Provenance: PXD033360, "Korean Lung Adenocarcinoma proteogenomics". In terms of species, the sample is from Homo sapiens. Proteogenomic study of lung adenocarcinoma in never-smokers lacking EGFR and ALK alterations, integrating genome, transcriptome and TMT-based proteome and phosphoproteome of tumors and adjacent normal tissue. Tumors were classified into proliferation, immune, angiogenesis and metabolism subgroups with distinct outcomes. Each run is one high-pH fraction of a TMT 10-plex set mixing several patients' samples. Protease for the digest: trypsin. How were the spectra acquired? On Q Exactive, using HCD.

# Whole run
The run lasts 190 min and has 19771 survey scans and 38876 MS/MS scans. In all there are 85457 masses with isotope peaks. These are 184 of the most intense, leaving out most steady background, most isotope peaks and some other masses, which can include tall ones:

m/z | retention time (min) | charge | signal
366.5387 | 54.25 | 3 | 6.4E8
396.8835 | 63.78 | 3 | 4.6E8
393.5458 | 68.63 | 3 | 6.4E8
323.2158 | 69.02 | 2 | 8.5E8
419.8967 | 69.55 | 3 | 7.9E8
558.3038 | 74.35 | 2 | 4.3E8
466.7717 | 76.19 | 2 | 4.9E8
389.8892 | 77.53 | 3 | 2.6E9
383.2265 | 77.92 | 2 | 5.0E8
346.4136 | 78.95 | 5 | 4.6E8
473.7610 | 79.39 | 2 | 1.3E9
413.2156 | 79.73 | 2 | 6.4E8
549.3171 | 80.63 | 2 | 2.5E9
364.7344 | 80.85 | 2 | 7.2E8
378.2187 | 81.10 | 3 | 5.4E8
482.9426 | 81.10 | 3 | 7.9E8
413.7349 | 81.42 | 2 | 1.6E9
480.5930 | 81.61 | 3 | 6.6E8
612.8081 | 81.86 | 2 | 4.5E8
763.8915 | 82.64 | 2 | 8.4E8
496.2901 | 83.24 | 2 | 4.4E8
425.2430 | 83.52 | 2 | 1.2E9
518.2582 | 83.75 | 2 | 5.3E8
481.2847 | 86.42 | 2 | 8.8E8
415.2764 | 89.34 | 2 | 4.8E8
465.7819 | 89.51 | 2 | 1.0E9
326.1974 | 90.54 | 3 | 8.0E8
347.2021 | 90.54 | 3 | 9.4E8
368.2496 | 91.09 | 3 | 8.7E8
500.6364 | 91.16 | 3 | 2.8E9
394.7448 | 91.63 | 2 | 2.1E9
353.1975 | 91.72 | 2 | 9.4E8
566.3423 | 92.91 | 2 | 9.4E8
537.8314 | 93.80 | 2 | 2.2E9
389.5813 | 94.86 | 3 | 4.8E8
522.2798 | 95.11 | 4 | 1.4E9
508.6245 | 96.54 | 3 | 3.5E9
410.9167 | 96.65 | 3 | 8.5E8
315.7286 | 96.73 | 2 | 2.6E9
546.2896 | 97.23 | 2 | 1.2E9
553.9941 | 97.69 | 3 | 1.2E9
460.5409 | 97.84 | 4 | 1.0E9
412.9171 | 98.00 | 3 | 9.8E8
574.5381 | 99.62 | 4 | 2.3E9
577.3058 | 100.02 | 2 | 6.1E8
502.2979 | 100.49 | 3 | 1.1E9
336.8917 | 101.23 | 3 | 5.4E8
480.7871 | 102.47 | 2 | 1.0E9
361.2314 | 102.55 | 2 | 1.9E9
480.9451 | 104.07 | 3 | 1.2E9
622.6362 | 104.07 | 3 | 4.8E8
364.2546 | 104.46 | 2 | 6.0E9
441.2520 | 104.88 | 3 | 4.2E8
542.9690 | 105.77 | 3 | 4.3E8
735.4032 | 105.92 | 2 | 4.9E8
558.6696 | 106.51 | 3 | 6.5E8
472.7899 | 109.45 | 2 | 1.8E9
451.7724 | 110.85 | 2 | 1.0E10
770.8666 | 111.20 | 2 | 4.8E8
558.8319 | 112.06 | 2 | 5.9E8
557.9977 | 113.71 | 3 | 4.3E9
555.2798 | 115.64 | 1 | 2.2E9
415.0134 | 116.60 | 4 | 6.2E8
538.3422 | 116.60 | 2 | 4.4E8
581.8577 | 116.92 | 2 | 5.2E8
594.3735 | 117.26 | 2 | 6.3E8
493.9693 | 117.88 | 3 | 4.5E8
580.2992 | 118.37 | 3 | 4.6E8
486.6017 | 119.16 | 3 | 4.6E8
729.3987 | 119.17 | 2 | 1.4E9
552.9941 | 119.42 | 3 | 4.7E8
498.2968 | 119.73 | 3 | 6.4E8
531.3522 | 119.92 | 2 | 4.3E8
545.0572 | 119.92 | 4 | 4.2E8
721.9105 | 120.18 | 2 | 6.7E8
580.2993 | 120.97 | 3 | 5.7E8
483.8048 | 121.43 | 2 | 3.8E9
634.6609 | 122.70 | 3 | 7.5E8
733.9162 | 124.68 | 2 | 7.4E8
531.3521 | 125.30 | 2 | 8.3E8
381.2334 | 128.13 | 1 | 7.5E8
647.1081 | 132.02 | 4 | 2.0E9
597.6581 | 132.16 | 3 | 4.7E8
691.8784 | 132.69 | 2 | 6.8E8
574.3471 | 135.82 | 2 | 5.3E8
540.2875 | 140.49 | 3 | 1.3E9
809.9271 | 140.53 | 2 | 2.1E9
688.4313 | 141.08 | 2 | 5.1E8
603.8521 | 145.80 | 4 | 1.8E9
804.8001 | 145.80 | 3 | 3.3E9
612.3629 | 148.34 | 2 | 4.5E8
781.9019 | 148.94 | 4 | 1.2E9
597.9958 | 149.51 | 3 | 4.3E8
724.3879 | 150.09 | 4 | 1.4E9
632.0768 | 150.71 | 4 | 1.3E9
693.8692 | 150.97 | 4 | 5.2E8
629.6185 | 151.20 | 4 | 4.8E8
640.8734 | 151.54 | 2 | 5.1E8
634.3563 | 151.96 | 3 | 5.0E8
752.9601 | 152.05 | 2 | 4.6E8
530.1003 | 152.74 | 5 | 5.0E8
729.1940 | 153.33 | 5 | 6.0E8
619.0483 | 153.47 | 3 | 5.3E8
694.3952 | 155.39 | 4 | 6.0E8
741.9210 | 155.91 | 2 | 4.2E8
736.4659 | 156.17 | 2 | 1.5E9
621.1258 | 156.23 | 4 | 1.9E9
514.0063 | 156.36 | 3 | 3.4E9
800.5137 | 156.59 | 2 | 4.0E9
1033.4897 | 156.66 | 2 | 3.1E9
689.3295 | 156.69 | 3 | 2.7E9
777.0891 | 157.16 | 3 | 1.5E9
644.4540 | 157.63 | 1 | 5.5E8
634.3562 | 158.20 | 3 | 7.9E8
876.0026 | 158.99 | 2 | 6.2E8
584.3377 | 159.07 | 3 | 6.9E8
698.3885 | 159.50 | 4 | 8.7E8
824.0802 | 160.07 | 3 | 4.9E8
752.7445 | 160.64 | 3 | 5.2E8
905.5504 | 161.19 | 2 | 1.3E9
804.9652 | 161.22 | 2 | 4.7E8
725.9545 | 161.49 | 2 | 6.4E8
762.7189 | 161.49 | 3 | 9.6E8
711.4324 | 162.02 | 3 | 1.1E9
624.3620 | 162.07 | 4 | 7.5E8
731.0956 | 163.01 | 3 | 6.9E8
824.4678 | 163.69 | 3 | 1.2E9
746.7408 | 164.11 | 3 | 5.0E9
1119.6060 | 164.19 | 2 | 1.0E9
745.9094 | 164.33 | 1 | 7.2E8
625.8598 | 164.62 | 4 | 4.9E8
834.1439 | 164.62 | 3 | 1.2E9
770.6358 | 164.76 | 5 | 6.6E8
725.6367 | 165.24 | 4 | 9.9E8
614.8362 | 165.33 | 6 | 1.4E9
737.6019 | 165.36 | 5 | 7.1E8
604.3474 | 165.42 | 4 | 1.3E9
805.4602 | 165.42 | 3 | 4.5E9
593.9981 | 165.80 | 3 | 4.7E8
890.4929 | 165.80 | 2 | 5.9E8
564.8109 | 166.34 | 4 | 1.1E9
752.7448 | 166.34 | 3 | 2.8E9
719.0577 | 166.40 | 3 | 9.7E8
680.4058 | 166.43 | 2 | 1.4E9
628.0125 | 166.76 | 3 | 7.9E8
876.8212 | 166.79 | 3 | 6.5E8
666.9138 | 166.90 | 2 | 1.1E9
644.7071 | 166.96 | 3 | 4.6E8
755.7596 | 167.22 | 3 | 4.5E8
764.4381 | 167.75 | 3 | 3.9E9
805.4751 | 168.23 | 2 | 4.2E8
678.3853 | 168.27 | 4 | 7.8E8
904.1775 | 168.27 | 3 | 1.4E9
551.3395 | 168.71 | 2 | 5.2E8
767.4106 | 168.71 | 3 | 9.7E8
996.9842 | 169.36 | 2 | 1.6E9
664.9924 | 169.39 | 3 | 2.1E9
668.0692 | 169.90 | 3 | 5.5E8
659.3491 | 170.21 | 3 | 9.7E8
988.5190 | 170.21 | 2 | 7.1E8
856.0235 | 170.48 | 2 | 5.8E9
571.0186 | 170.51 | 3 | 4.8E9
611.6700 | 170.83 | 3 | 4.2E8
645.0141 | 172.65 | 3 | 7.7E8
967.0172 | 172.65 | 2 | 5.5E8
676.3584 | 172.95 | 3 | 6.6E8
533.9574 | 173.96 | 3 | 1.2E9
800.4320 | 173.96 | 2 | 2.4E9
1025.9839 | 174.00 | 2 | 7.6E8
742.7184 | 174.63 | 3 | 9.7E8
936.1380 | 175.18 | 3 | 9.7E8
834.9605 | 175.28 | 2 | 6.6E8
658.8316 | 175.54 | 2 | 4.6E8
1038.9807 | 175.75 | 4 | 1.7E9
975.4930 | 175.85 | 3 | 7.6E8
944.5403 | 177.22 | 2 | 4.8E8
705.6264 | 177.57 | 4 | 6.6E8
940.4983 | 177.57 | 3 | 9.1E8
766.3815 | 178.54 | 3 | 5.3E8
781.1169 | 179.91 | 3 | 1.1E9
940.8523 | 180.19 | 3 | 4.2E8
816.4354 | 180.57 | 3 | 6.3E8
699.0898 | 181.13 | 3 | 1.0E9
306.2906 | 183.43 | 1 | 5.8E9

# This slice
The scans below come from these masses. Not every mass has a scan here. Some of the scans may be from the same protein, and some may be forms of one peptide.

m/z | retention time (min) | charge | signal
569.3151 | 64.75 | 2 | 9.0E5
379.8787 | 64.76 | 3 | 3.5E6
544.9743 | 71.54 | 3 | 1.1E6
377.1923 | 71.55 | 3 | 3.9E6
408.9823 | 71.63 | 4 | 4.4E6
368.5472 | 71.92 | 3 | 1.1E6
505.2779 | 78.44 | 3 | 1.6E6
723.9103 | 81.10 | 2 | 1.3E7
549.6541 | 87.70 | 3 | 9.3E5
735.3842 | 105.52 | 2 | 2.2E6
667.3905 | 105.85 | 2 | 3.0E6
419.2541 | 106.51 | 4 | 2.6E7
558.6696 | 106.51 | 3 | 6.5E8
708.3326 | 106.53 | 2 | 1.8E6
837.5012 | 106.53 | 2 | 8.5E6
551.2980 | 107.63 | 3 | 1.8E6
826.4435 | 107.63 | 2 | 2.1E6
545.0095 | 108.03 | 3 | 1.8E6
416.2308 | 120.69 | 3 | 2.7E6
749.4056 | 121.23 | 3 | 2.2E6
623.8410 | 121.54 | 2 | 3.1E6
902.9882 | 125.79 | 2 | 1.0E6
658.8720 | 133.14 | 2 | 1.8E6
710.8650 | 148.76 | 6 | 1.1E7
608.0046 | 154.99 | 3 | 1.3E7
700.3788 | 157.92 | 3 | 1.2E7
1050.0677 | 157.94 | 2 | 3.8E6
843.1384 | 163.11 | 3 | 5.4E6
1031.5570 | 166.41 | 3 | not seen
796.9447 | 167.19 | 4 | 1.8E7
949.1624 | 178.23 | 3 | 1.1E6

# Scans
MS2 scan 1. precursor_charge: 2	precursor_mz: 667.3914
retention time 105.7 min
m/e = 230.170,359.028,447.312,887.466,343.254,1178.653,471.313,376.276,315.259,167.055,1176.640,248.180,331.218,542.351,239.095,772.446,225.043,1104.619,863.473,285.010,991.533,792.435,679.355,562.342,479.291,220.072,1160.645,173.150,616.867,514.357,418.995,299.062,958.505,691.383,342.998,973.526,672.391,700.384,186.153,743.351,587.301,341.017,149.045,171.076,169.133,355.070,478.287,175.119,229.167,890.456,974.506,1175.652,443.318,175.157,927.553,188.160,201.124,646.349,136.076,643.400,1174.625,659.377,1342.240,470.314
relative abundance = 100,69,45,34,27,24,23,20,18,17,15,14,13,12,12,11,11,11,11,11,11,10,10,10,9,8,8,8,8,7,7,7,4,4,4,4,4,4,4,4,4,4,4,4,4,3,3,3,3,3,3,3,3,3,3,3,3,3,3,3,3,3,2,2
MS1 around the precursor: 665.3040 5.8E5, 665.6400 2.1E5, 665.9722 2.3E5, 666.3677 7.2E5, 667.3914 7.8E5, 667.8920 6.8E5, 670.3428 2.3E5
Identified fragments: [(376.276, "y1"), (447.312, "y2"), (562.342, "y3"), (691.383, "y4"), (792.435, "y5"), (863.473, "y6"), (991.533, "y7"), (343.254, "b1"), (471.313, "b2"), (542.351, "b3"), (643.400, "b4"), (772.446, "b5"), (887.466, "b6"), (958.505, "b7"), (973.526, "y7-H2O"), (974.506, "y7-NH3"), (315.259, "a1"), (443.318, "a2"), (514.357, "a3"), (230.170, "tag ion")]
Rank 1: [+229.1629]-LQATEDAK[+229.1629]
Estimated confidence: high
Protein: Myosin-9 (MYH9, P35579) (or a close relative)

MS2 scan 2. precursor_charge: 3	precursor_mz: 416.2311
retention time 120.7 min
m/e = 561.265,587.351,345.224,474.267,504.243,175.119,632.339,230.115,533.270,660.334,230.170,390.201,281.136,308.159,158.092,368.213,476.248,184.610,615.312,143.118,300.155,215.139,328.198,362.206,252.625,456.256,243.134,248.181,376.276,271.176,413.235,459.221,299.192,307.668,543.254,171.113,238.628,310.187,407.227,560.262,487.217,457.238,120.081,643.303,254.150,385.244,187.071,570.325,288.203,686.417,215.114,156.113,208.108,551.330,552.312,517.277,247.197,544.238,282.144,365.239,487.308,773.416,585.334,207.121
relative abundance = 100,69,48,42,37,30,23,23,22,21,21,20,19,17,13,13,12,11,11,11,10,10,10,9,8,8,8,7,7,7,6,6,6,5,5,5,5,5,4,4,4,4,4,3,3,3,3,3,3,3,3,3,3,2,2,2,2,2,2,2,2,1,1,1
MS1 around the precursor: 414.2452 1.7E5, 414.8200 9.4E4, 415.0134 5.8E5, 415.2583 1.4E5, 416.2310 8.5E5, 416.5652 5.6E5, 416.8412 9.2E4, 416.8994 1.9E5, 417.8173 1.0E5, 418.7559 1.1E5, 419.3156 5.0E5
Identified fragments: [(175.119, "y1"), (288.203, "y2"), (345.224, "y3"), (474.267, "y4"), (587.351, "y5"), (686.417, "y6"), (390.201, "b1"), (504.243, "b2"), (561.265, "b3"), (660.334, "b4"), (773.416, "b5"), (158.092, "y1-NH3"), (271.176, "y2-NH3"), (328.198, "y3-NH3"), (456.256, "y4-H2O"), (457.238, "y4-NH3"), (570.325, "y5-NH3"), (487.217, "b2-NH3"), (543.254, "b3-H2O"), (544.238, "b3-NH3"), (643.303, "b4-NH3"), (362.206, "a1"), (476.248, "a2"), (533.270, "a3"), (632.339, "a4"), (143.118, "internal-GI-CO"), (171.113, "internal-GI"), (187.071, "internal-EG"), (215.139, "internal-LE-CO"), (243.134, "internal-LE"), (282.144, "internal-LEG-H2O"), (300.155, "internal-LEG"), (230.170, "tag ion")]
Rank 1: [+229.1629]-C[+57.0215]NGVLEGIR
Estimated confidence: high
Protein: Myosin-9 (MYH9, P35579) (or a close relative)

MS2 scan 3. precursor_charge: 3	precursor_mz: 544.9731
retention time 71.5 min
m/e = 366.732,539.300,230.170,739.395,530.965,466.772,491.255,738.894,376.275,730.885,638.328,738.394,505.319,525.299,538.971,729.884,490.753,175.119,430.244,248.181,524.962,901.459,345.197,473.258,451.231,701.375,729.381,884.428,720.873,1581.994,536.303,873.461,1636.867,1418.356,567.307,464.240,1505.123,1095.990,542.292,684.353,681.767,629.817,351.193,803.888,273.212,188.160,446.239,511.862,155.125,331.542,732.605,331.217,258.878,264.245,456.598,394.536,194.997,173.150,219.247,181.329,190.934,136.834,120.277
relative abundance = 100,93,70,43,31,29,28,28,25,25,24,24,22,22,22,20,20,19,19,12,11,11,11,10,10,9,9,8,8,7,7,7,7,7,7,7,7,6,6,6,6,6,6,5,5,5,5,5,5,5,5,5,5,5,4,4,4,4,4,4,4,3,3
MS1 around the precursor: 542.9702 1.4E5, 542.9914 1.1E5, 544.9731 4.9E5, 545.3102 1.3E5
Identified fragments: [(376.275, "y1"), (505.319, "y2"), (331.217, "y3^2+"), (366.732, "y4^2+"), (466.772, "y6^2+"), (430.244, "y9^3+"), (345.197, "b1"), (701.375, "b4"), (351.193, "b4^2+"), (901.459, "b6"), (451.231, "b6^2+"), (684.353, "b4-NH3"), (884.428, "b6-NH3"), (873.461, "a6"), (538.971, "parent-H2O^3+"), (539.300, "parent-NH3^3+"), (230.170, "tag ion")]
Rank 1: [+229.1629]-DRAEAEAREK[+229.1629]
Estimated confidence: high
Protein: Myosin-9 (MYH9, P35579) (or a close relative)

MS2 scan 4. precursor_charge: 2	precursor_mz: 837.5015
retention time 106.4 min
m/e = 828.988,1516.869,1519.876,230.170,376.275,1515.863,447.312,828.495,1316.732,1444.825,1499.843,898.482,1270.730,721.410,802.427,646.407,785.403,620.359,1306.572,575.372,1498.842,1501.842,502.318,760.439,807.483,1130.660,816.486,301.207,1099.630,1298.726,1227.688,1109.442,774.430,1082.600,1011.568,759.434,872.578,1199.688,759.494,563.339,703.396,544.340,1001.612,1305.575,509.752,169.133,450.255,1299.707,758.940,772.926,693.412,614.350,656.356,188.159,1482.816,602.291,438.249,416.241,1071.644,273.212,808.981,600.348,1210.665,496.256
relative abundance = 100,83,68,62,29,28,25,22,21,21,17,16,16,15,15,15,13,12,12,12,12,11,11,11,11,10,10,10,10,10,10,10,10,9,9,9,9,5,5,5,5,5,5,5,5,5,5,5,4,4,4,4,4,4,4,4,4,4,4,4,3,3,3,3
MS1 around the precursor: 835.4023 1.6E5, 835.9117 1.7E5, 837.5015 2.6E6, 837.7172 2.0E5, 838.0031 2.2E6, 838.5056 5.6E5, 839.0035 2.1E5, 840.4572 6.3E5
Identified fragments: [(376.275, "y1"), (447.312, "y2"), (575.372, "y3"), (646.407, "y4"), (759.494, "y5"), (872.578, "y6"), (1001.612, "y7"), (1130.660, "y8"), (301.207, "b1"), (544.340, "b3"), (802.427, "b5"), (1099.630, "b8"), (1227.688, "b9"), (614.350, "b9^2+"), (1298.726, "b10"), (656.356, "b4-NH3"), (785.403, "b5-NH3"), (898.482, "b6-NH3"), (1011.568, "b7-NH3"), (1082.600, "b8-NH3"), (1210.665, "b9-NH3"), (273.212, "a1"), (774.430, "a5"), (1199.688, "a9"), (1270.730, "a10"), (828.495, "parent-H2O^2+"), (828.988, "parent-NH3^2+"), (230.170, "tag ion")]
Rank 1: [+229.1629]-ASREEILAQAK[+229.1629]
Estimated confidence: high
Protein: Myosin-9 (MYH9, P35579)

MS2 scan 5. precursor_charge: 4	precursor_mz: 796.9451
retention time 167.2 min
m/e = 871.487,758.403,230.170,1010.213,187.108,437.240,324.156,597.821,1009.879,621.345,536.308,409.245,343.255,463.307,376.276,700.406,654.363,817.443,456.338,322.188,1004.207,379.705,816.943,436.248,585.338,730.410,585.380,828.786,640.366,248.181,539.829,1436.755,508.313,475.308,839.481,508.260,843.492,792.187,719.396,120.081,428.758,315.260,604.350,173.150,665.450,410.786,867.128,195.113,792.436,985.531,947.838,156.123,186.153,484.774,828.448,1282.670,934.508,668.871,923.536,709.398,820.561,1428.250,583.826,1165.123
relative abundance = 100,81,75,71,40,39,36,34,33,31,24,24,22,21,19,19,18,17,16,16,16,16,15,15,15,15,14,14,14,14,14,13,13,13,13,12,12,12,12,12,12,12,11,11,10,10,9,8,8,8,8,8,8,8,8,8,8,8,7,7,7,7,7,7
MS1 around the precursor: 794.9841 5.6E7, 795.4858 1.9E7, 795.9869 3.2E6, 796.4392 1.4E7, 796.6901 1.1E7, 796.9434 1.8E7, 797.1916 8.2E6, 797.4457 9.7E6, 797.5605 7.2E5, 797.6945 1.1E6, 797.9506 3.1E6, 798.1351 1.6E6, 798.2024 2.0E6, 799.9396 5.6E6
Identified fragments: [(376.276, "y1"), (463.307, "y2"), (820.561, "y3"), (410.786, "y3^2+"), (475.308, "y4^2+"), (539.829, "y5^2+"), (604.350, "y6^2+"), (668.871, "y7^2+"), (719.396, "y8^2+"), (828.448, "y17^3+"), (343.255, "b1"), (456.338, "b2"), (585.380, "b3"), (700.406, "b4"), (428.758, "b5^2+"), (585.338, "b8^2+"), (709.398, "b10^2+"), (816.943, "b12^2+"), (839.481, "b5-NH3"), (315.260, "a1"), (792.187, "parent-NH3^4+"), (120.081, "immonium F"), (230.170, "tag ion"), (792.436, "parent-NH3^4+ isotope"), (817.443, "b12^2+ isotope"), (828.786, "y17^3+ isotope")]
Rank 1: [+229.1629]-LLEDRIAEFTTNLTEEEEK[+229.1629]SK[+229.1629] with an M+2 precursor
Estimated confidence: high
Protein: Myosin-9 (MYH9, P35579)

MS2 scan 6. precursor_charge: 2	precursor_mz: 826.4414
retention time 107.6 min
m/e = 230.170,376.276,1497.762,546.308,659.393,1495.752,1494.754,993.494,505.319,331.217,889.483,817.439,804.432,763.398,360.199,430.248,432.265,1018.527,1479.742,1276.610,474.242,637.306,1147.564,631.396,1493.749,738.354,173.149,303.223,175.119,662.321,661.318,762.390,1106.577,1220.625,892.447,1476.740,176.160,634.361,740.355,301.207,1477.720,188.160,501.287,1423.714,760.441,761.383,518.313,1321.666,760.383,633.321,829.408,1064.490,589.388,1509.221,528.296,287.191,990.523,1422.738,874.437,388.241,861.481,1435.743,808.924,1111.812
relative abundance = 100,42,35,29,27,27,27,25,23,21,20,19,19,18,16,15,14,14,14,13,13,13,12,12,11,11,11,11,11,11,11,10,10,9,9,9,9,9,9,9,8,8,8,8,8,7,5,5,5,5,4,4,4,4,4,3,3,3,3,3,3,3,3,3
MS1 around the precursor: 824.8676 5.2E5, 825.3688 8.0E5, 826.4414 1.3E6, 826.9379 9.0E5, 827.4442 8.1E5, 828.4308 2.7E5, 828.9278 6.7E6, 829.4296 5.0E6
Identified fragments: [(376.276, "y1"), (505.319, "y2"), (634.361, "y3"), (763.398, "y4"), (892.447, "y5"), (993.494, "y6"), (1106.577, "y7"), (1220.625, "y8"), (1321.666, "y9"), (331.217, "b1"), (432.265, "b2"), (546.308, "b3"), (659.393, "b4"), (760.441, "b5"), (889.483, "b6"), (1018.527, "b7"), (1147.564, "b8"), (1276.610, "b9"), (874.437, "y5-H2O"), (528.296, "b3-H2O"), (303.223, "a1"), (518.313, "a3"), (631.396, "a4"), (817.439, "parent-H2O^2+"), (230.170, "tag ion")]
Rank 1: [+229.1629]-TTNLTEEEEK[+229.1629]
Estimated confidence: high
Protein: Myosin-9 (MYH9, P35579)

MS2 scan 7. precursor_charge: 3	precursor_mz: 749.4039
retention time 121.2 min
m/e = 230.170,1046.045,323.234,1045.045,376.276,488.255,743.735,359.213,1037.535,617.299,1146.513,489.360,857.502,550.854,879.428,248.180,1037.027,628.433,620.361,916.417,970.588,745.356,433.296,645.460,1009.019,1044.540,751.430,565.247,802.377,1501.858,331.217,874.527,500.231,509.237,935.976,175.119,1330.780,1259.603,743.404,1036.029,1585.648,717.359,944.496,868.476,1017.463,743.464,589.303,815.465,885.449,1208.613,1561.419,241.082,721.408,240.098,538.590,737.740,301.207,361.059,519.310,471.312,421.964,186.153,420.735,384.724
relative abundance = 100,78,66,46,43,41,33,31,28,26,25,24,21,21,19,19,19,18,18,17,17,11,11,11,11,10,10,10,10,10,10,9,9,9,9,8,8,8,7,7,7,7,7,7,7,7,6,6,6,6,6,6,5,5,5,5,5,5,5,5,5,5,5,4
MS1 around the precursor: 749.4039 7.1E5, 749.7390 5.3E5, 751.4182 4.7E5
Identified fragments: [(376.276, "y1"), (489.360, "y2"), (645.460, "y3"), (323.234, "y3^2+"), (874.527, "y5"), (550.854, "y7^2+"), (1330.780, "y9"), (1501.858, "y11"), (751.430, "y11^2+"), (815.465, "y12^2+"), (944.496, "y14^2+"), (359.213, "b1"), (488.255, "b2"), (617.299, "b3"), (745.356, "b4"), (802.377, "b5"), (916.417, "b6"), (1017.463, "b7"), (1146.513, "b8"), (1259.603, "b9"), (879.428, "b13^2+"), (935.976, "b14^2+"), (628.433, "y3-NH3"), (743.464, "y4-NH3"), (857.502, "y5-NH3"), (970.588, "y6-NH3"), (331.217, "a1"), (589.303, "a3"), (717.359, "a4"), (743.404, "parent-H2O^3+"), (743.735, "parent-NH3^3+"), (230.170, "tag ion")]
Rank 1: [+229.1629]-EEEQGNTELINDRLK[+229.1629]
Estimated confidence: high
Protein: Myosin-9 (MYH9, P35579)

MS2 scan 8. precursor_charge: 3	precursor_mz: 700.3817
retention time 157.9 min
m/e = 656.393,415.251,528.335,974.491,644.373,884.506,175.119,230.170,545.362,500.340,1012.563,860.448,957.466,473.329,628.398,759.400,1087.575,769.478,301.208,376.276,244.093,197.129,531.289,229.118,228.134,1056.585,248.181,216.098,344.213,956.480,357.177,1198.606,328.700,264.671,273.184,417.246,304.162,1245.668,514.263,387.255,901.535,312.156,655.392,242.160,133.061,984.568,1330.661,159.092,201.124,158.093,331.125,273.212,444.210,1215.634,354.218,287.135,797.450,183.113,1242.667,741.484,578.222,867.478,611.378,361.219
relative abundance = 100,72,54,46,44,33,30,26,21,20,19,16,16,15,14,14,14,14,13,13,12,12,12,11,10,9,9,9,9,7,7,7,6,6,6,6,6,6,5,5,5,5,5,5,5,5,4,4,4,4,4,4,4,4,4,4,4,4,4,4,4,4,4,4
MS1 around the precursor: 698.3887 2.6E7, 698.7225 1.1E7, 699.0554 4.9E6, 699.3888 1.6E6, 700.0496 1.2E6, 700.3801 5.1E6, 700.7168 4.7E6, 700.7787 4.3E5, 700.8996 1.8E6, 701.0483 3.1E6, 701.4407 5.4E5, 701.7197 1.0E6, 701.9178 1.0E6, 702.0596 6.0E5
Identified fragments: [(175.119, "y1"), (304.162, "y2"), (417.246, "y3"), (531.289, "y4"), (644.373, "y5"), (759.400, "y6"), (860.448, "y7"), (974.491, "y8"), (1087.575, "y9"), (1215.634, "y10"), (1330.661, "y11"), (301.208, "b1"), (415.251, "b2"), (528.335, "b3"), (656.393, "b4"), (769.478, "b5"), (884.506, "b6"), (1012.563, "b7"), (158.093, "y1-NH3"), (287.135, "y2-NH3"), (514.263, "y4-NH3"), (956.480, "y8-H2O"), (957.466, "y8-NH3"), (1198.606, "y10-NH3"), (867.478, "b6-NH3"), (273.212, "a1"), (387.255, "a2"), (500.340, "a3"), (628.398, "a4"), (741.484, "a5"), (984.568, "a7"), (201.124, "internal-ID-CO"), (216.098, "internal-NT"), (228.134, "internal-NL"), (229.118, "internal-ID"), (244.093, "internal-DQ"), (331.125, "internal-NTD"), (357.177, "internal-QID"), (444.210, "internal-INTD"), (230.170, "tag ion")]
Rank 1: [+229.1629]-ANLQIDQINTDLNLER
Estimated confidence: high
Protein: Myosin-9 (MYH9, P35579)

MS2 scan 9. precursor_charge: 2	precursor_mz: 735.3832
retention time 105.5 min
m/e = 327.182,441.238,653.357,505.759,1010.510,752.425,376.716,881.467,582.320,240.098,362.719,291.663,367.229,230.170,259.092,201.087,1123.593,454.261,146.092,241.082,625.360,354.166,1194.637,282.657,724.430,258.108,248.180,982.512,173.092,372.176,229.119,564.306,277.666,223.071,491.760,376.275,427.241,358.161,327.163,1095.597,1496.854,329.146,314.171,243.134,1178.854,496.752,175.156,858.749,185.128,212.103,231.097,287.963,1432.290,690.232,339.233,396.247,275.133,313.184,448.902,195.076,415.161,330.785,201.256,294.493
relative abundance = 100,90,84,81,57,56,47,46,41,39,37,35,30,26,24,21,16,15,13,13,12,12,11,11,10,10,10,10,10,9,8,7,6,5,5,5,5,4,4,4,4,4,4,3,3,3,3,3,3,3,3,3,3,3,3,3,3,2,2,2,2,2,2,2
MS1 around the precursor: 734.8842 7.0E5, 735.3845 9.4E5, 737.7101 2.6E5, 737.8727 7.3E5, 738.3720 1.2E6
Identified fragments: [(367.229, "b1"), (454.261, "b2"), (582.320, "b3"), (653.357, "b4"), (752.425, "b5"), (376.716, "b5^2+"), (881.467, "b6"), (441.238, "b6^2+"), (1010.510, "b7"), (505.759, "b7^2+"), (1123.593, "b8"), (1194.637, "b9"), (258.108, "y2-H2O"), (259.092, "y2-NH3"), (329.146, "y3-H2O"), (564.306, "b3-H2O"), (496.752, "b7-H2O^2+"), (339.233, "a1"), (625.360, "a4"), (724.430, "a5"), (982.512, "a7"), (1095.597, "a8"), (173.092, "internal-AE-CO"), (185.128, "internal-LA"), (201.087, "internal-AE"), (229.119, "internal-VE"), (243.134, "internal-EL"), (314.171, "internal-ELA"), (354.166, "internal-EEL-H2O"), (358.161, "internal-VEE"), (372.176, "internal-EEL"), (230.170, "tag ion")]
Rank 1: [+229.1629]-HSQAVEELAEQ
Estimated confidence: fairly high
Protein: Myosin-9 (MYH9, P35579)

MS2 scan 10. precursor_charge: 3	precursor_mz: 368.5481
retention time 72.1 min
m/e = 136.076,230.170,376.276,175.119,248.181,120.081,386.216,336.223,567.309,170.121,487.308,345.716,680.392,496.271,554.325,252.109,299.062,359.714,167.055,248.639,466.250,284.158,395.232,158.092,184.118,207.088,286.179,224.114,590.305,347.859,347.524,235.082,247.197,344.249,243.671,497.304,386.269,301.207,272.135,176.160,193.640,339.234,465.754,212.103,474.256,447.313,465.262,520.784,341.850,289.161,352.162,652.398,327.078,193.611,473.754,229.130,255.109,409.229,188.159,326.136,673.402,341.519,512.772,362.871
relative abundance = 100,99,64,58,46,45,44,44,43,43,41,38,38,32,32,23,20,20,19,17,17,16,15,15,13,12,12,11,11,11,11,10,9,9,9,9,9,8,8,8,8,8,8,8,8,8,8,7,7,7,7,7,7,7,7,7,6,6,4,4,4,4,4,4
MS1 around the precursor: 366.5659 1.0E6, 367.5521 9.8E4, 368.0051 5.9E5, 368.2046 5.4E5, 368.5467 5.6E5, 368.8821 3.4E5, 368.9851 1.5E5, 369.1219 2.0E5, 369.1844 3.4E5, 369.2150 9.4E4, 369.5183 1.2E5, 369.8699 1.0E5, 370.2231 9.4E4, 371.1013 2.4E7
Identified fragments: [(175.119, "y1"), (289.161, "y2"), (386.216, "y3"), (193.611, "y3^2+"), (590.305, "y5"), (386.269, "b1"), (193.640, "b1^2+"), (286.179, "b3^2+"), (359.714, "b4^2+"), (465.262, "b6^2+"), (158.092, "y1-NH3"), (272.135, "y2-NH3"), (497.304, "b2-NH3"), (554.325, "b3-NH3"), (362.871, "parent-NH3^3+"), (120.081, "immonium F"), (230.170, "tag ion")]
Rank 1: [+229.1629]-RQGFPNR
Estimated confidence: high
Protein: Myosin-9 (MYH9, P35579) (or a close relative)

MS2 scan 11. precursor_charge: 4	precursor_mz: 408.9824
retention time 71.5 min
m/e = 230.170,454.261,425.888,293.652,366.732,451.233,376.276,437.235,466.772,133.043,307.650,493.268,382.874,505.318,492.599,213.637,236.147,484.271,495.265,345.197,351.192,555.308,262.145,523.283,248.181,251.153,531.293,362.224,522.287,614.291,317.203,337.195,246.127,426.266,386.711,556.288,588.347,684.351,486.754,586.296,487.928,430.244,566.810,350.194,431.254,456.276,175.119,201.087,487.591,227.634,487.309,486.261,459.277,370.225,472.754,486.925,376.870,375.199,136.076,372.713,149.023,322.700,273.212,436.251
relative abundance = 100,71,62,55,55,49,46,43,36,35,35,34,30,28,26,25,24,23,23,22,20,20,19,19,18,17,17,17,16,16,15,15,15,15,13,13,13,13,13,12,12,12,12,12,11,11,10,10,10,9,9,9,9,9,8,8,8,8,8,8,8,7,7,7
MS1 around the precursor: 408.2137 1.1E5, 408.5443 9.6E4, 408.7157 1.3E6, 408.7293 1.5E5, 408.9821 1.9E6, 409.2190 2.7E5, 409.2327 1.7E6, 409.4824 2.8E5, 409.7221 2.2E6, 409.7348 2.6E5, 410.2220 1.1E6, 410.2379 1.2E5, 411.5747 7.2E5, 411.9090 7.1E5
The same neutral mass as scan 3, in a different charge state and at about the same time. The peaks in common include scan 3's b1, b4^2+, b6^2+, y1, y2, y4^2+, y6^2+ and y9^3+.
Identified fragments: [(376.276, "y1"), (505.318, "y2"), (366.732, "y4^2+"), (431.254, "y5^2+"), (466.772, "y6^2+"), (531.293, "y7^2+"), (566.810, "y8^2+"), (430.244, "y9^3+"), (345.197, "b1"), (251.153, "b2^2+"), (351.192, "b4^2+"), (386.711, "b5^2+"), (451.233, "b6^2+"), (486.754, "b7^2+"), (376.870, "b8^3+"), (487.309, "y2-H2O"), (322.700, "y3-NH3^2+"), (522.287, "y7-H2O^2+"), (484.271, "b2-NH3"), (555.308, "b3-NH3"), (684.351, "b4-NH3"), (556.288, "b8-NH3^2+"), (317.203, "a1"), (230.170, "tag ion")]
Rank 1: [+229.1629]-DRAEAEAREK[+229.1629]
Estimated confidence: high
Protein: Myosin-9 (MYH9, P35579) (or a close relative)

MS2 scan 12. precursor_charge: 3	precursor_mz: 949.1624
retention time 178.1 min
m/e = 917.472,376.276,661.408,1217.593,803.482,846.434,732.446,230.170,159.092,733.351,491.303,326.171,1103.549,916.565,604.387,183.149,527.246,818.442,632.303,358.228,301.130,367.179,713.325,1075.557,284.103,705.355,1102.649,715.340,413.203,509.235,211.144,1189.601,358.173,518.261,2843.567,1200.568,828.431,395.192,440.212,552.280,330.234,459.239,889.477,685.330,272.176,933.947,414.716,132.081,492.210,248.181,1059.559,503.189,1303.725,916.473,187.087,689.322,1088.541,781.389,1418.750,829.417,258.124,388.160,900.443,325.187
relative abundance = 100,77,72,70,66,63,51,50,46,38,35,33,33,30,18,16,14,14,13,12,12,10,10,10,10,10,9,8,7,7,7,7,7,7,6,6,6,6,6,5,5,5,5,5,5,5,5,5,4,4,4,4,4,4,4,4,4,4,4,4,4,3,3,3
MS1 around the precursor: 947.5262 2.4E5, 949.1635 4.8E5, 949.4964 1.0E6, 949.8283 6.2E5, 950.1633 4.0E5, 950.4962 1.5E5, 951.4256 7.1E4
Identified fragments: [(376.276, "y1"), (491.303, "y2"), (604.387, "y3"), (661.408, "y4"), (732.446, "y5"), (803.482, "y6"), (916.565, "y7"), (1102.649, "y8"), (1303.725, "y10"), (1418.750, "y11"), (358.228, "b1"), (518.261, "b2"), (632.303, "b3"), (733.351, "b4"), (846.434, "b5"), (917.472, "b6"), (1103.549, "b7"), (1217.593, "b8"), (715.340, "b4-H2O"), (828.431, "b5-H2O"), (900.443, "b6-NH3"), (1200.568, "b8-NH3"), (330.234, "a1"), (705.355, "a4"), (818.442, "a5"), (889.477, "a6"), (1075.557, "a7"), (1189.601, "a8"), (183.149, "internal-PL-CO"), (211.144, "internal-PL"), (258.124, "internal-AW"), (301.130, "internal-WN"), (325.187, "internal-NPL"), (326.171, "internal-PLD"), (388.160, "internal-SNW"), (413.203, "internal-PLDS"), (440.212, "internal-NPLD"), (503.189, "internal-DSNW"), (527.246, "internal-PLDSN"), (713.325, "internal-PLDSNW"), (159.092, "immonium W"), (230.170, "tag ion")]
Rank 1: [+229.1629]-QC[+57.0215]NTLAWNPLDSNWLAAGLDK[+229.1629]
Estimated confidence: high
Protein: GATOR2 complex protein MIOS (MIOS, Q9NXC5)

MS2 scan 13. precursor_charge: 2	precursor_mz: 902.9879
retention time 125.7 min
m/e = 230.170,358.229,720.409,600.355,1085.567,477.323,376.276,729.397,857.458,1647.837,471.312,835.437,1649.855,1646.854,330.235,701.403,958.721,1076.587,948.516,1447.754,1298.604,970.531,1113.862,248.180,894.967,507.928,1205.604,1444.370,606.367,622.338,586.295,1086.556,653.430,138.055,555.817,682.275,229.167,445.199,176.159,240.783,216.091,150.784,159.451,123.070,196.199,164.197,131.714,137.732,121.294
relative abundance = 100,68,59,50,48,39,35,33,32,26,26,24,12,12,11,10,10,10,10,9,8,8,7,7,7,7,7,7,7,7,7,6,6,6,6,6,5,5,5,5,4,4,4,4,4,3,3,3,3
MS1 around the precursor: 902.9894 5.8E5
Identified fragments: [(376.276, "y1"), (477.323, "y2"), (606.367, "y3"), (720.409, "y4"), (835.437, "y5"), (948.516, "y6"), (1076.587, "y7"), (1447.754, "y10"), (358.229, "b1"), (471.312, "b2"), (600.355, "b3"), (729.397, "b4"), (857.458, "b5"), (970.531, "b6"), (1085.567, "b7"), (330.235, "a1"), (701.403, "a4"), (230.170, "tag ion")]
Rank 1: [+229.1629]-QLEEQLDNETK[+229.1629]
Estimated confidence: high
Protein: Myosin-9 (MYH9, P35579)

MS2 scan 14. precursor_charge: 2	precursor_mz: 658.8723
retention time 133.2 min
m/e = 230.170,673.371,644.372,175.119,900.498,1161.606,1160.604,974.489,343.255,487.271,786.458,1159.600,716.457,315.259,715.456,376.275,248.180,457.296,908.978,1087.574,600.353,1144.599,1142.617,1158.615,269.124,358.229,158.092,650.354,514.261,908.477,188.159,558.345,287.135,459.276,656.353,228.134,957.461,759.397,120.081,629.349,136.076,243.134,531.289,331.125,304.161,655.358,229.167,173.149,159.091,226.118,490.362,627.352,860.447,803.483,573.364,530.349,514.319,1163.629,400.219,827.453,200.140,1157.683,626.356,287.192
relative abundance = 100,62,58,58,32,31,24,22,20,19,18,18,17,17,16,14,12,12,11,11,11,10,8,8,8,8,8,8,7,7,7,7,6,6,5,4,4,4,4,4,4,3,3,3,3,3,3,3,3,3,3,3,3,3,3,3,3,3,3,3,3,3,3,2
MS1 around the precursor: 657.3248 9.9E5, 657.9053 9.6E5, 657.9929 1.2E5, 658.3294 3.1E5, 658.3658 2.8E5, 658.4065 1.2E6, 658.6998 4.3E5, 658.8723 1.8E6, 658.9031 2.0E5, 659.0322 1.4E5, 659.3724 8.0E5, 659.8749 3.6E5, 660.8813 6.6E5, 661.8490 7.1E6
Relative to scan 8, the neutral mass is about 782.39 Da lighter. The peaks in common include scan 8's y1, y2, y4, y5, y6, y7 and y8.
Identified fragments: [(175.119, "y1"), (304.161, "y2"), (531.289, "y4"), (644.372, "y5"), (759.397, "y6"), (860.447, "y7"), (974.489, "y8"), (343.255, "b1"), (457.296, "b2"), (558.345, "b3"), (673.371, "b4"), (786.458, "b5"), (900.498, "b6"), (1142.617, "b8"), (158.092, "y1-NH3"), (287.135, "y2-NH3"), (400.219, "y3-NH3"), (514.261, "y4-NH3"), (626.356, "y5-H2O"), (627.352, "y5-NH3"), (957.461, "y8-NH3"), (655.358, "b4-H2O"), (315.259, "a1"), (530.349, "a3"), (650.354, "parent-NH3^2+"), (200.140, "internal-LN-CO"), (228.134, "internal-LN"), (243.134, "internal-LE"), (331.125, "internal-NTD"), (230.170, "tag ion")]
Rank 1: [+229.1629]-INTDLNLER
Estimated confidence: high
Protein: Myosin-9 (MYH9, P35579)

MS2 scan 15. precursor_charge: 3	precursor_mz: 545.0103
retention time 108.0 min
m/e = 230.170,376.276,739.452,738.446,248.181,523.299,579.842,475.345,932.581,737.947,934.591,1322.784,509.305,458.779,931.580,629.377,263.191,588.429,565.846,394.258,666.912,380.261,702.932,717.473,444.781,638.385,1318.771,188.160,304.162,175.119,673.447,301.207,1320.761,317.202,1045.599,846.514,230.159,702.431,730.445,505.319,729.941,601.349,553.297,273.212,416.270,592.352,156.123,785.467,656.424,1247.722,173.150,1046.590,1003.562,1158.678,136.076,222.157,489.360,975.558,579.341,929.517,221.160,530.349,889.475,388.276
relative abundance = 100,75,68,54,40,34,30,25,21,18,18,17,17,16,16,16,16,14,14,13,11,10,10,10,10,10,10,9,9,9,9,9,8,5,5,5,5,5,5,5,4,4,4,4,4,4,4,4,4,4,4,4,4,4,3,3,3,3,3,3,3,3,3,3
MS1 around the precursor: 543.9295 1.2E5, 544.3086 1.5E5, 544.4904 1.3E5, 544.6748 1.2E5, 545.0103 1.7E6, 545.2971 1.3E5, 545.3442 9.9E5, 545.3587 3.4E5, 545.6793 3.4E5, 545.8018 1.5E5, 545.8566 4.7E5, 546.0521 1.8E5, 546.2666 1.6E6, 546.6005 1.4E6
Identified fragments: [(376.276, "y1"), (475.345, "y2"), (588.429, "y3"), (717.473, "y4"), (846.514, "y5"), (975.558, "y6"), (666.912, "y7^2+"), (301.207, "b1"), (394.258, "b3^2+"), (458.779, "b4^2+"), (1045.599, "b5"), (523.299, "b5^2+"), (1158.678, "b6"), (579.842, "b6^2+"), (629.377, "b7^2+"), (273.212, "a1"), (230.170, "tag ion")]
Rank 1: [+229.1629]-AK[+229.1629]EEELVK[+229.1629]
Estimated confidence: high
Protein: Myosin-9 (MYH9, P35579)

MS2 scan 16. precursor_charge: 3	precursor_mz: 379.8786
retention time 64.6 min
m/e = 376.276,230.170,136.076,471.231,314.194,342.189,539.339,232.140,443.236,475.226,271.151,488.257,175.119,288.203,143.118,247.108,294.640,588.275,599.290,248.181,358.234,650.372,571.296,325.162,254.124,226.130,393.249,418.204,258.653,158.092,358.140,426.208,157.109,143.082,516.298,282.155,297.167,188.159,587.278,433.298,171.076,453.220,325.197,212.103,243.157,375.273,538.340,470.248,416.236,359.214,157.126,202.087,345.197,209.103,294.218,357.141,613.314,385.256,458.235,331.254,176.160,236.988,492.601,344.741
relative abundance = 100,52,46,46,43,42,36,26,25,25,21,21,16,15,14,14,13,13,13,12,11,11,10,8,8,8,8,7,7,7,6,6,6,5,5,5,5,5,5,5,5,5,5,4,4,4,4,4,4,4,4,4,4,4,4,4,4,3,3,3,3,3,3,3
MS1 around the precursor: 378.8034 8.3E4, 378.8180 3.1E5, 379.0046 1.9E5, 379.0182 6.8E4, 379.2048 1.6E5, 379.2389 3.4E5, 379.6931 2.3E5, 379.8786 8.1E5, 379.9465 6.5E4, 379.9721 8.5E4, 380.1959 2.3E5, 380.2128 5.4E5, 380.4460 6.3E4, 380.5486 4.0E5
Identified fragments: [(376.276, "y1"), (539.339, "y2"), (271.151, "b2"), (342.189, "b3"), (471.231, "b4"), (599.290, "b5"), (650.372, "y3-NH3"), (254.124, "b2-NH3"), (325.162, "b3-NH3"), (453.220, "b4-H2O"), (243.157, "a2"), (314.194, "a3"), (443.236, "a4"), (571.296, "a5"), (136.076, "immonium Y"), (230.170, "tag ion")]
Rank 1: RNAEQYK[+229.1629]
Estimated confidence: high
Protein: Myosin-9 (MYH9, P35579)

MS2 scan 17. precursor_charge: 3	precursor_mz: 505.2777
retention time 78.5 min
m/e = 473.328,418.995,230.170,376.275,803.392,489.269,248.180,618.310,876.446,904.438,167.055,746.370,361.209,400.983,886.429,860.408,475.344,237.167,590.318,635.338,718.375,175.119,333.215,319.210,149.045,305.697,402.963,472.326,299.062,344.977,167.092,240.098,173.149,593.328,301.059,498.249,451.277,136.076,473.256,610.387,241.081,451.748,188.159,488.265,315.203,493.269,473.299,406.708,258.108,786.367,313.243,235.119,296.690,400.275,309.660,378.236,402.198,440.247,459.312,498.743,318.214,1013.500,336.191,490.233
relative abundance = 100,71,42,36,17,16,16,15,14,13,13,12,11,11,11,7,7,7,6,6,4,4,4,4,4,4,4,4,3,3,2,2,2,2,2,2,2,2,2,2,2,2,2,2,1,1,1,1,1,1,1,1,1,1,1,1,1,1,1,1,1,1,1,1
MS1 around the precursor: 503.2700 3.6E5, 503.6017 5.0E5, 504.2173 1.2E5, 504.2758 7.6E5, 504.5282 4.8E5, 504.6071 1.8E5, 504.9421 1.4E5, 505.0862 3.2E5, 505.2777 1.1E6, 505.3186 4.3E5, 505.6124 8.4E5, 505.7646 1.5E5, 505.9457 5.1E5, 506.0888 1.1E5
Identified fragments: [(376.275, "y1"), (473.328, "y2"), (237.167, "y2^2+"), (610.387, "y3"), (305.697, "y3^2+"), (361.209, "b1"), (489.269, "b2"), (618.310, "b3"), (746.370, "b4"), (803.392, "b5"), (904.438, "b6"), (440.247, "y6-NH3^2+"), (786.367, "b5-NH3"), (886.429, "b6-H2O"), (333.215, "a1"), (590.318, "a3"), (718.375, "a4"), (876.446, "a6"), (235.119, "internal-HP"), (240.098, "internal-QE-H2O"), (258.108, "internal-QE"), (230.170, "tag ion")]
Rank 1: [+229.1629]-MQEQGTHPK[+229.1629]
Estimated confidence: high
Protein: Myosin-9 (MYH9, P35579)

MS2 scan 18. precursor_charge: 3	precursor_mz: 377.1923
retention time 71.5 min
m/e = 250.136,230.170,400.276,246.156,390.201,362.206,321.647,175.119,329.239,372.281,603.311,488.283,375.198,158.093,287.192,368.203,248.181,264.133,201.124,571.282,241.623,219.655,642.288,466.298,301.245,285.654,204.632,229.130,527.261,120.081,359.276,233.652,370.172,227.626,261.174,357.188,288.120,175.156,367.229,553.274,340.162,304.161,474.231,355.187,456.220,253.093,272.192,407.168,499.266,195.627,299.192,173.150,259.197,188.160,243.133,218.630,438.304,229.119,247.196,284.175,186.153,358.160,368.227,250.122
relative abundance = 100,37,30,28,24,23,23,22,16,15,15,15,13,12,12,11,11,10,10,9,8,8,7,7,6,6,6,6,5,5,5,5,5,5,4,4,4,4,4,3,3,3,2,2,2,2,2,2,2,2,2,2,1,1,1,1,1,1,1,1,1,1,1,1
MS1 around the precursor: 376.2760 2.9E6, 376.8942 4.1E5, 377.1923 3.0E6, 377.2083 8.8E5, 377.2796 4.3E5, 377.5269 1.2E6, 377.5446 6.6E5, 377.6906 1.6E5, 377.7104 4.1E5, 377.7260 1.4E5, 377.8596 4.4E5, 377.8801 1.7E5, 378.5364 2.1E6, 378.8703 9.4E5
Identified fragments: [(175.119, "y1"), (246.156, "y2"), (375.198, "y3"), (488.283, "y4"), (603.311, "y5"), (390.201, "b1"), (527.261, "b2"), (264.133, "b2^2+"), (642.288, "b3"), (321.647, "b3^2+"), (158.093, "y1-NH3"), (229.130, "y2-NH3"), (357.188, "y3-H2O"), (362.206, "a1"), (499.266, "a2"), (358.160, "internal-DLE"), (230.170, "tag ion")]
Rank 1: [+229.1629]-C[+57.0215]HDLEAR
Estimated confidence: high
Protein: Myosin-9 (MYH9, P35579)

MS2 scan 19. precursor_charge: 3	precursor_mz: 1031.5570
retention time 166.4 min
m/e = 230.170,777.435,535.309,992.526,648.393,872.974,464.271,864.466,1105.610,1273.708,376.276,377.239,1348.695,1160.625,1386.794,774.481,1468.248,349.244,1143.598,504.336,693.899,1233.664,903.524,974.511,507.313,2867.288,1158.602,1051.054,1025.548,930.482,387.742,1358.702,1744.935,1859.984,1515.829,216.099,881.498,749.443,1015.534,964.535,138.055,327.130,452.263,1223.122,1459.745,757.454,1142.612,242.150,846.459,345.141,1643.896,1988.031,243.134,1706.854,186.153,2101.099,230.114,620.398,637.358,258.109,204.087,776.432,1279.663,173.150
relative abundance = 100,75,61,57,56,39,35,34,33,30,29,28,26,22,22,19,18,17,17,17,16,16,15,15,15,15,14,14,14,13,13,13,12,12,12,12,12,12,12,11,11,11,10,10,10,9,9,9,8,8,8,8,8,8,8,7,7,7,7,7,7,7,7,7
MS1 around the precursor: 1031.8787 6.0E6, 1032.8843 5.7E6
Identified fragments: [(376.276, "y1"), (504.336, "y2"), (774.481, "y4"), (387.742, "y4^2+"), (903.524, "y5"), (452.263, "y5^2+"), (1160.625, "y7"), (1273.708, "y8"), (637.358, "y8^2+"), (1386.794, "y9"), (693.899, "y9^2+"), (1515.829, "y10"), (1643.896, "y11"), (1744.935, "y12"), (872.974, "y12^2+"), (1859.984, "y13"), (930.482, "y13^2+"), (1988.031, "y14"), (2101.099, "y15"), (1051.054, "y15^2+"), (1158.602, "y17^2+"), (1223.122, "y18^2+"), (1279.663, "y19^2+"), (1358.702, "y21^2+"), (377.239, "b1"), (464.271, "b2"), (535.309, "b3"), (648.393, "b4"), (777.435, "b5"), (864.466, "b6"), (992.526, "b7"), (1105.610, "b8"), (1233.664, "b9"), (1348.695, "b10"), (1706.854, "b13"), (757.454, "y4-NH3"), (1015.534, "y6-NH3"), (1142.612, "y7-H2O"), (1143.598, "y7-NH3"), (846.459, "b6-H2O"), (974.511, "b7-H2O"), (349.244, "a1"), (507.313, "a3"), (620.398, "a4"), (749.443, "a5"), (964.535, "a7"), (1025.548, "parent-H2O^3+"), (216.099, "internal-SQ"), (230.114, "internal-TQ"), (242.150, "internal-QL"), (243.134, "internal-LE"), (258.109, "internal-QE"), (327.130, "internal-ESQ-H2O"), (345.141, "internal-ESQ"), (230.170, "tag ion")]
Rank 1: [+229.1629]-FSALESQLQDTQELLQEENRQK[+229.1629]
Estimated confidence: fairly high
Protein: Myosin-9 (MYH9, P35579)

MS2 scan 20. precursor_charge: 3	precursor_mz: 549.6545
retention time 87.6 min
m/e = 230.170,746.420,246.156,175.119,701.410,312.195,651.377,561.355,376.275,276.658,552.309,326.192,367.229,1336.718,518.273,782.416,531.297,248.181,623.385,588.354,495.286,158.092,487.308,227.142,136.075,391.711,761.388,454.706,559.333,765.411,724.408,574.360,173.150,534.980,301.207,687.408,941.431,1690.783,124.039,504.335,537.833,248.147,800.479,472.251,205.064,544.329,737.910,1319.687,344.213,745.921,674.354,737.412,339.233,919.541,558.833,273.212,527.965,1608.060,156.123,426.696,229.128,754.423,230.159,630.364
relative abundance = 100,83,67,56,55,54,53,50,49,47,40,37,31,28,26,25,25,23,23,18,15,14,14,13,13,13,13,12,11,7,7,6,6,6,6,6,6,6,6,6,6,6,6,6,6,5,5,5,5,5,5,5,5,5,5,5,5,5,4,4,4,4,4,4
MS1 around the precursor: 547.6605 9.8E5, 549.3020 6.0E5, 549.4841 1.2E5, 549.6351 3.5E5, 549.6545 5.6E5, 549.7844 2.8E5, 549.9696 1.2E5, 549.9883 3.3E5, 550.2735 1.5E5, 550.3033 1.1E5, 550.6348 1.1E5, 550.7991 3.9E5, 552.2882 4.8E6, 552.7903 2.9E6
Identified fragments: [(175.119, "y1"), (246.156, "y2"), (472.251, "y4"), (558.833, "y8^2+"), (301.207, "b1"), (531.297, "b3"), (630.364, "b4"), (537.833, "b6^2+"), (588.354, "b7^2+"), (701.410, "b9^2+"), (158.092, "y1-NH3"), (229.128, "y2-NH3"), (273.212, "a1"), (230.170, "tag ion")]
Rank 1: [+229.1629]-ATEVSK[+229.1629]TPEAR
Estimated confidence: high
Protein: Melanoma-associated antigen D2 (MAGED2, Q9UNF1)

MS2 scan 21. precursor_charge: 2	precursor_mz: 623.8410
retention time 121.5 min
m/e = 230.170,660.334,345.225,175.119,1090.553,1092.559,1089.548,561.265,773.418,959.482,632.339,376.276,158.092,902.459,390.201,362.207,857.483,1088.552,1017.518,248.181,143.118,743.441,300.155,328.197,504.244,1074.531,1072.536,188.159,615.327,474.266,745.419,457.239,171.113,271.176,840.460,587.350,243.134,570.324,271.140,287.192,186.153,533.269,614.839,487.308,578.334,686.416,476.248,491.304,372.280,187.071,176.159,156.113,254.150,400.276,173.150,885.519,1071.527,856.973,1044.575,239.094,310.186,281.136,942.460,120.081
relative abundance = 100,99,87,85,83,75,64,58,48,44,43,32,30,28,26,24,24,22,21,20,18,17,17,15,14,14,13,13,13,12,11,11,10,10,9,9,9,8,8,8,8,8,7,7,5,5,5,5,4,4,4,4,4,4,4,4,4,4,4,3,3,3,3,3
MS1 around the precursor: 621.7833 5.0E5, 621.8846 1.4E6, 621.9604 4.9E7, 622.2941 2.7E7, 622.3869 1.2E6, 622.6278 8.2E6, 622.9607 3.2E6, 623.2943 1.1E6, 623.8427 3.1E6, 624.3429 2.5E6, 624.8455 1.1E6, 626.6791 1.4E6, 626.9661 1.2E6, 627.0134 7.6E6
The same neutral mass as scan 2, at another charge. Shared peaks include scan 2's b3, b4, b5, y1, y3, y4, y5 and y6.
Identified fragments: [(175.119, "y1"), (345.225, "y3"), (474.266, "y4"), (587.350, "y5"), (686.416, "y6"), (743.441, "y7"), (857.483, "y8"), (390.201, "b1"), (504.244, "b2"), (561.265, "b3"), (660.334, "b4"), (773.418, "b5"), (902.459, "b6"), (959.482, "b7"), (158.092, "y1-NH3"), (271.176, "y2-NH3"), (328.197, "y3-NH3"), (457.239, "y4-NH3"), (570.324, "y5-NH3"), (840.460, "y8-NH3"), (942.460, "b7-NH3"), (362.207, "a1"), (476.248, "a2"), (533.269, "a3"), (632.339, "a4"), (745.419, "a5"), (614.839, "parent-H2O^2+"), (615.327, "parent-NH3^2+"), (143.118, "internal-GI-CO"), (171.113, "internal-GI"), (187.071, "internal-EG"), (243.134, "internal-LE"), (271.140, "internal-NGV"), (300.155, "internal-LEG"), (230.170, "tag ion")]
Rank 1: [+229.1629]-C[+57.0215]NGVLEGIR
Estimated confidence: high
Protein: Myosin-9 (MYH9, P35579) (or a close relative)

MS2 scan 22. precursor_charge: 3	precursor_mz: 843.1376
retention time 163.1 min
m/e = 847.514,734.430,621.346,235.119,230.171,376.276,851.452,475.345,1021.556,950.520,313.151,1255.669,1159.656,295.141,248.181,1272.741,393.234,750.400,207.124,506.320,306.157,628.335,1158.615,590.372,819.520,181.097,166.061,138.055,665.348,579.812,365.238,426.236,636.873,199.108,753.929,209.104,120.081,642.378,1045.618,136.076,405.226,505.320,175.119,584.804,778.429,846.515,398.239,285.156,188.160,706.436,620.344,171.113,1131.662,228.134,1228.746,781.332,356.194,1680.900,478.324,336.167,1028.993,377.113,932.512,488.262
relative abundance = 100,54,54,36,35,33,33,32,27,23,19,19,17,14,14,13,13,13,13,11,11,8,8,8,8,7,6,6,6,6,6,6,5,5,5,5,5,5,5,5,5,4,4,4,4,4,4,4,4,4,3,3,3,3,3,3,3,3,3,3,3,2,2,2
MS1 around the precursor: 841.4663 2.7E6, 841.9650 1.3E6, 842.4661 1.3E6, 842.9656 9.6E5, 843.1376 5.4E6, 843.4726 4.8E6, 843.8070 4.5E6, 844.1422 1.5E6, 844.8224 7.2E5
Identified fragments: [(376.276, "y1"), (475.345, "y2"), (590.372, "y3"), (750.400, "y4"), (851.452, "y5"), (950.520, "y6"), (1021.556, "y7"), (1158.615, "y8"), (579.812, "y8^2+"), (1255.669, "y9"), (628.335, "y9^2+"), (1680.900, "y13"), (393.234, "b1"), (506.320, "b2"), (621.346, "b3"), (734.430, "b4"), (847.514, "b5"), (1045.618, "b7"), (1159.656, "b8"), (1272.741, "b9"), (753.929, "b11^2+"), (932.512, "y6-H2O"), (365.238, "a1"), (478.324, "a2"), (706.436, "a4"), (819.520, "a5"), (1131.662, "a8"), (171.113, "internal-AV"), (181.097, "internal-PT-H2O"), (199.108, "internal-PT"), (207.124, "internal-PH-CO"), (209.104, "internal-HA"), (228.134, "internal-NL"), (235.119, "internal-PH"), (295.141, "internal-PTN-H2O"), (306.157, "internal-PHA"), (313.151, "internal-PTN"), (377.113, "internal-TC[+57.0215]D"), (405.226, "internal-PHAV"), (426.236, "internal-LPTN"), (136.076, "immonium Y"), (230.171, "tag ion")]
Rank 1: [+229.1629]-YIDLLPTNLPHAVTC[+57.0215]DVK[+229.1629]
Estimated confidence: high
Protein: Cytochrome P450 2C18 (CYP2C18, P33260)

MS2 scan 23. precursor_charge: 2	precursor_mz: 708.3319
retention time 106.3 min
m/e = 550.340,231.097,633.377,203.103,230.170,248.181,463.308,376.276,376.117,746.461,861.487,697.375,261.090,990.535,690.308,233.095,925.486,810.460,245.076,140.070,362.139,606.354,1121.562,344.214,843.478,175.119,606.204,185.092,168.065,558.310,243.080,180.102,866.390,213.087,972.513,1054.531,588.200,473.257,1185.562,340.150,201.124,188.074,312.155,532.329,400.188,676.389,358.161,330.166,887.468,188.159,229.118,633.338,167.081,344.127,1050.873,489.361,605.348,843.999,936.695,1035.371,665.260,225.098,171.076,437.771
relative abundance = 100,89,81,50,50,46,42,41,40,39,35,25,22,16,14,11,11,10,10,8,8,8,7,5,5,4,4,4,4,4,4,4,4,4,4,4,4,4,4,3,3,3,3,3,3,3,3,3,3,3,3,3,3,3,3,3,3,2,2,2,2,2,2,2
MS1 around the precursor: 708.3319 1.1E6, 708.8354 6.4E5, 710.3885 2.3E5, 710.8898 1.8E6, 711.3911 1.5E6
Identified fragments: [(376.276, "y1"), (463.308, "y2"), (550.340, "y3"), (697.375, "y4"), (810.460, "y5"), (925.486, "y6"), (1054.531, "y7"), (1185.562, "y8"), (231.097, "b2"), (362.139, "b3"), (606.204, "b5"), (532.329, "y3-H2O"), (633.377, "y4-CH4SO"), (746.461, "y5-CH4SO"), (861.487, "y6-CH4SO"), (990.535, "y7-CH4SO"), (213.087, "b2-H2O"), (344.127, "b3-H2O"), (588.200, "b5-H2O"), (203.103, "a2"), (201.124, "internal-DL-CO"), (229.118, "internal-DL"), (233.095, "internal-EM-CO"), (243.080, "internal-EM-H2O"), (245.076, "internal-ED"), (261.090, "internal-EM"), (340.150, "internal-EDL-H2O"), (358.161, "internal-EDL"), (376.117, "internal-MED"), (230.170, "tag ion")]
Rank 1: TEMEDLM[+15.9949]SSK[+229.1629]
Estimated confidence: high
Protein: Myosin-9 (MYH9, P35579)

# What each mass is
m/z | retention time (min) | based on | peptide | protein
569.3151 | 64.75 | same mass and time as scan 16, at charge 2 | RNAEQYK[+229.1629] | MYH9
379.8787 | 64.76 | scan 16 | RNAEQYK[+229.1629] | MYH9
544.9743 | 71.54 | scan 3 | [+229.1629]-DRAEAEAREK[+229.1629] | MYH9 (or a close relative)
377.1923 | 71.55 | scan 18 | [+229.1629]-C[+57.0215]HDLEAR | MYH9
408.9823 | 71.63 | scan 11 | [+229.1629]-DRAEAEAREK[+229.1629] | MYH9 (or a close relative)
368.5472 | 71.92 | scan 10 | [+229.1629]-RQGFPNR | MYH9 (or a close relative)
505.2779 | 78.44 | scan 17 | [+229.1629]-MQEQGTHPK[+229.1629] | MYH9
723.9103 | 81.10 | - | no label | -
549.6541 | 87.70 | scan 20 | [+229.1629]-ATEVSK[+229.1629]TPEAR | MAGED2
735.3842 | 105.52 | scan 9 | [+229.1629]-HSQAVEELAEQ | MYH9
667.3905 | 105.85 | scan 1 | [+229.1629]-LQATEDAK[+229.1629] | MYH9 (or a close relative)
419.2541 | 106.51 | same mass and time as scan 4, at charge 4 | [+229.1629]-ASREEILAQAK[+229.1629] | MYH9
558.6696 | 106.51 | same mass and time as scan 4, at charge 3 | [+229.1629]-ASREEILAQAK[+229.1629] | MYH9
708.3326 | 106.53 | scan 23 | TEMEDLM[+15.9949]SSK[+229.1629] | MYH9
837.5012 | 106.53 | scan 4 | [+229.1629]-ASREEILAQAK[+229.1629] | MYH9
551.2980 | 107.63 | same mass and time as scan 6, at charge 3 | [+229.1629]-TTNLTEEEEK[+229.1629] | MYH9
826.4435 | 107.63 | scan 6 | [+229.1629]-TTNLTEEEEK[+229.1629] | MYH9
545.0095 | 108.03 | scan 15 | [+229.1629]-AK[+229.1629]EEELVK[+229.1629] | MYH9
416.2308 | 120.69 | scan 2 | [+229.1629]-C[+57.0215]NGVLEGIR | MYH9 (or a close relative)
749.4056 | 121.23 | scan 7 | [+229.1629]-EEEQGNTELINDRLK[+229.1629] | MYH9
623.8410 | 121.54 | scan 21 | [+229.1629]-C[+57.0215]NGVLEGIR | MYH9 (or a close relative)
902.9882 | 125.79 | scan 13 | [+229.1629]-QLEEQLDNETK[+229.1629] | MYH9
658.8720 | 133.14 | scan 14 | [+229.1629]-INTDLNLER | MYH9
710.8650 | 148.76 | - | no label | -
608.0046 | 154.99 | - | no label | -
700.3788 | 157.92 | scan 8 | [+229.1629]-ANLQIDQINTDLNLER | MYH9
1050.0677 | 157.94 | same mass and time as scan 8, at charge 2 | [+229.1629]-ANLQIDQINTDLNLER | MYH9
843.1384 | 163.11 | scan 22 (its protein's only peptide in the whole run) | [+229.1629]-YIDLLPTNLPHAVTC[+57.0215]DVK[+229.1629] | CYP2C18 (rests on one peptide)
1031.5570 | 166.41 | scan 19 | [+229.1629]-FSALESQLQDTQELLQEENRQK[+229.1629] | MYH9
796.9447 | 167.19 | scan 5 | [+229.1629]-LLEDRIAEFTTNLTEEEEK[+229.1629]SK[+229.1629] with an M+2 precursor | MYH9
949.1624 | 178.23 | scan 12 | [+229.1629]-QC[+57.0215]NTLAWNPLDSNWLAAGLDK[+229.1629] | MIOS

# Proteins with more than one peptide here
- Scans 1, 2, 3, 4, 5, 6, 7, 8, 9, 10, 11, 13, 14, 15, 16, 17, 18, 19, 21 and 23: 18 peptides of Myosin-9 (MYH9, P35579). These scans cover residues 547-555, 694-702, 705-711, 849-856, 917-923, 996-1016, 1194-1204, 1303-1324, 1465-1474, 1504-1513, 1548-1555, 1659-1669, 1739-1753, 1755-1770, 1818-1828 and 1856-1862 of its 1960 residues. 4 of the peptides could also come from a close relative.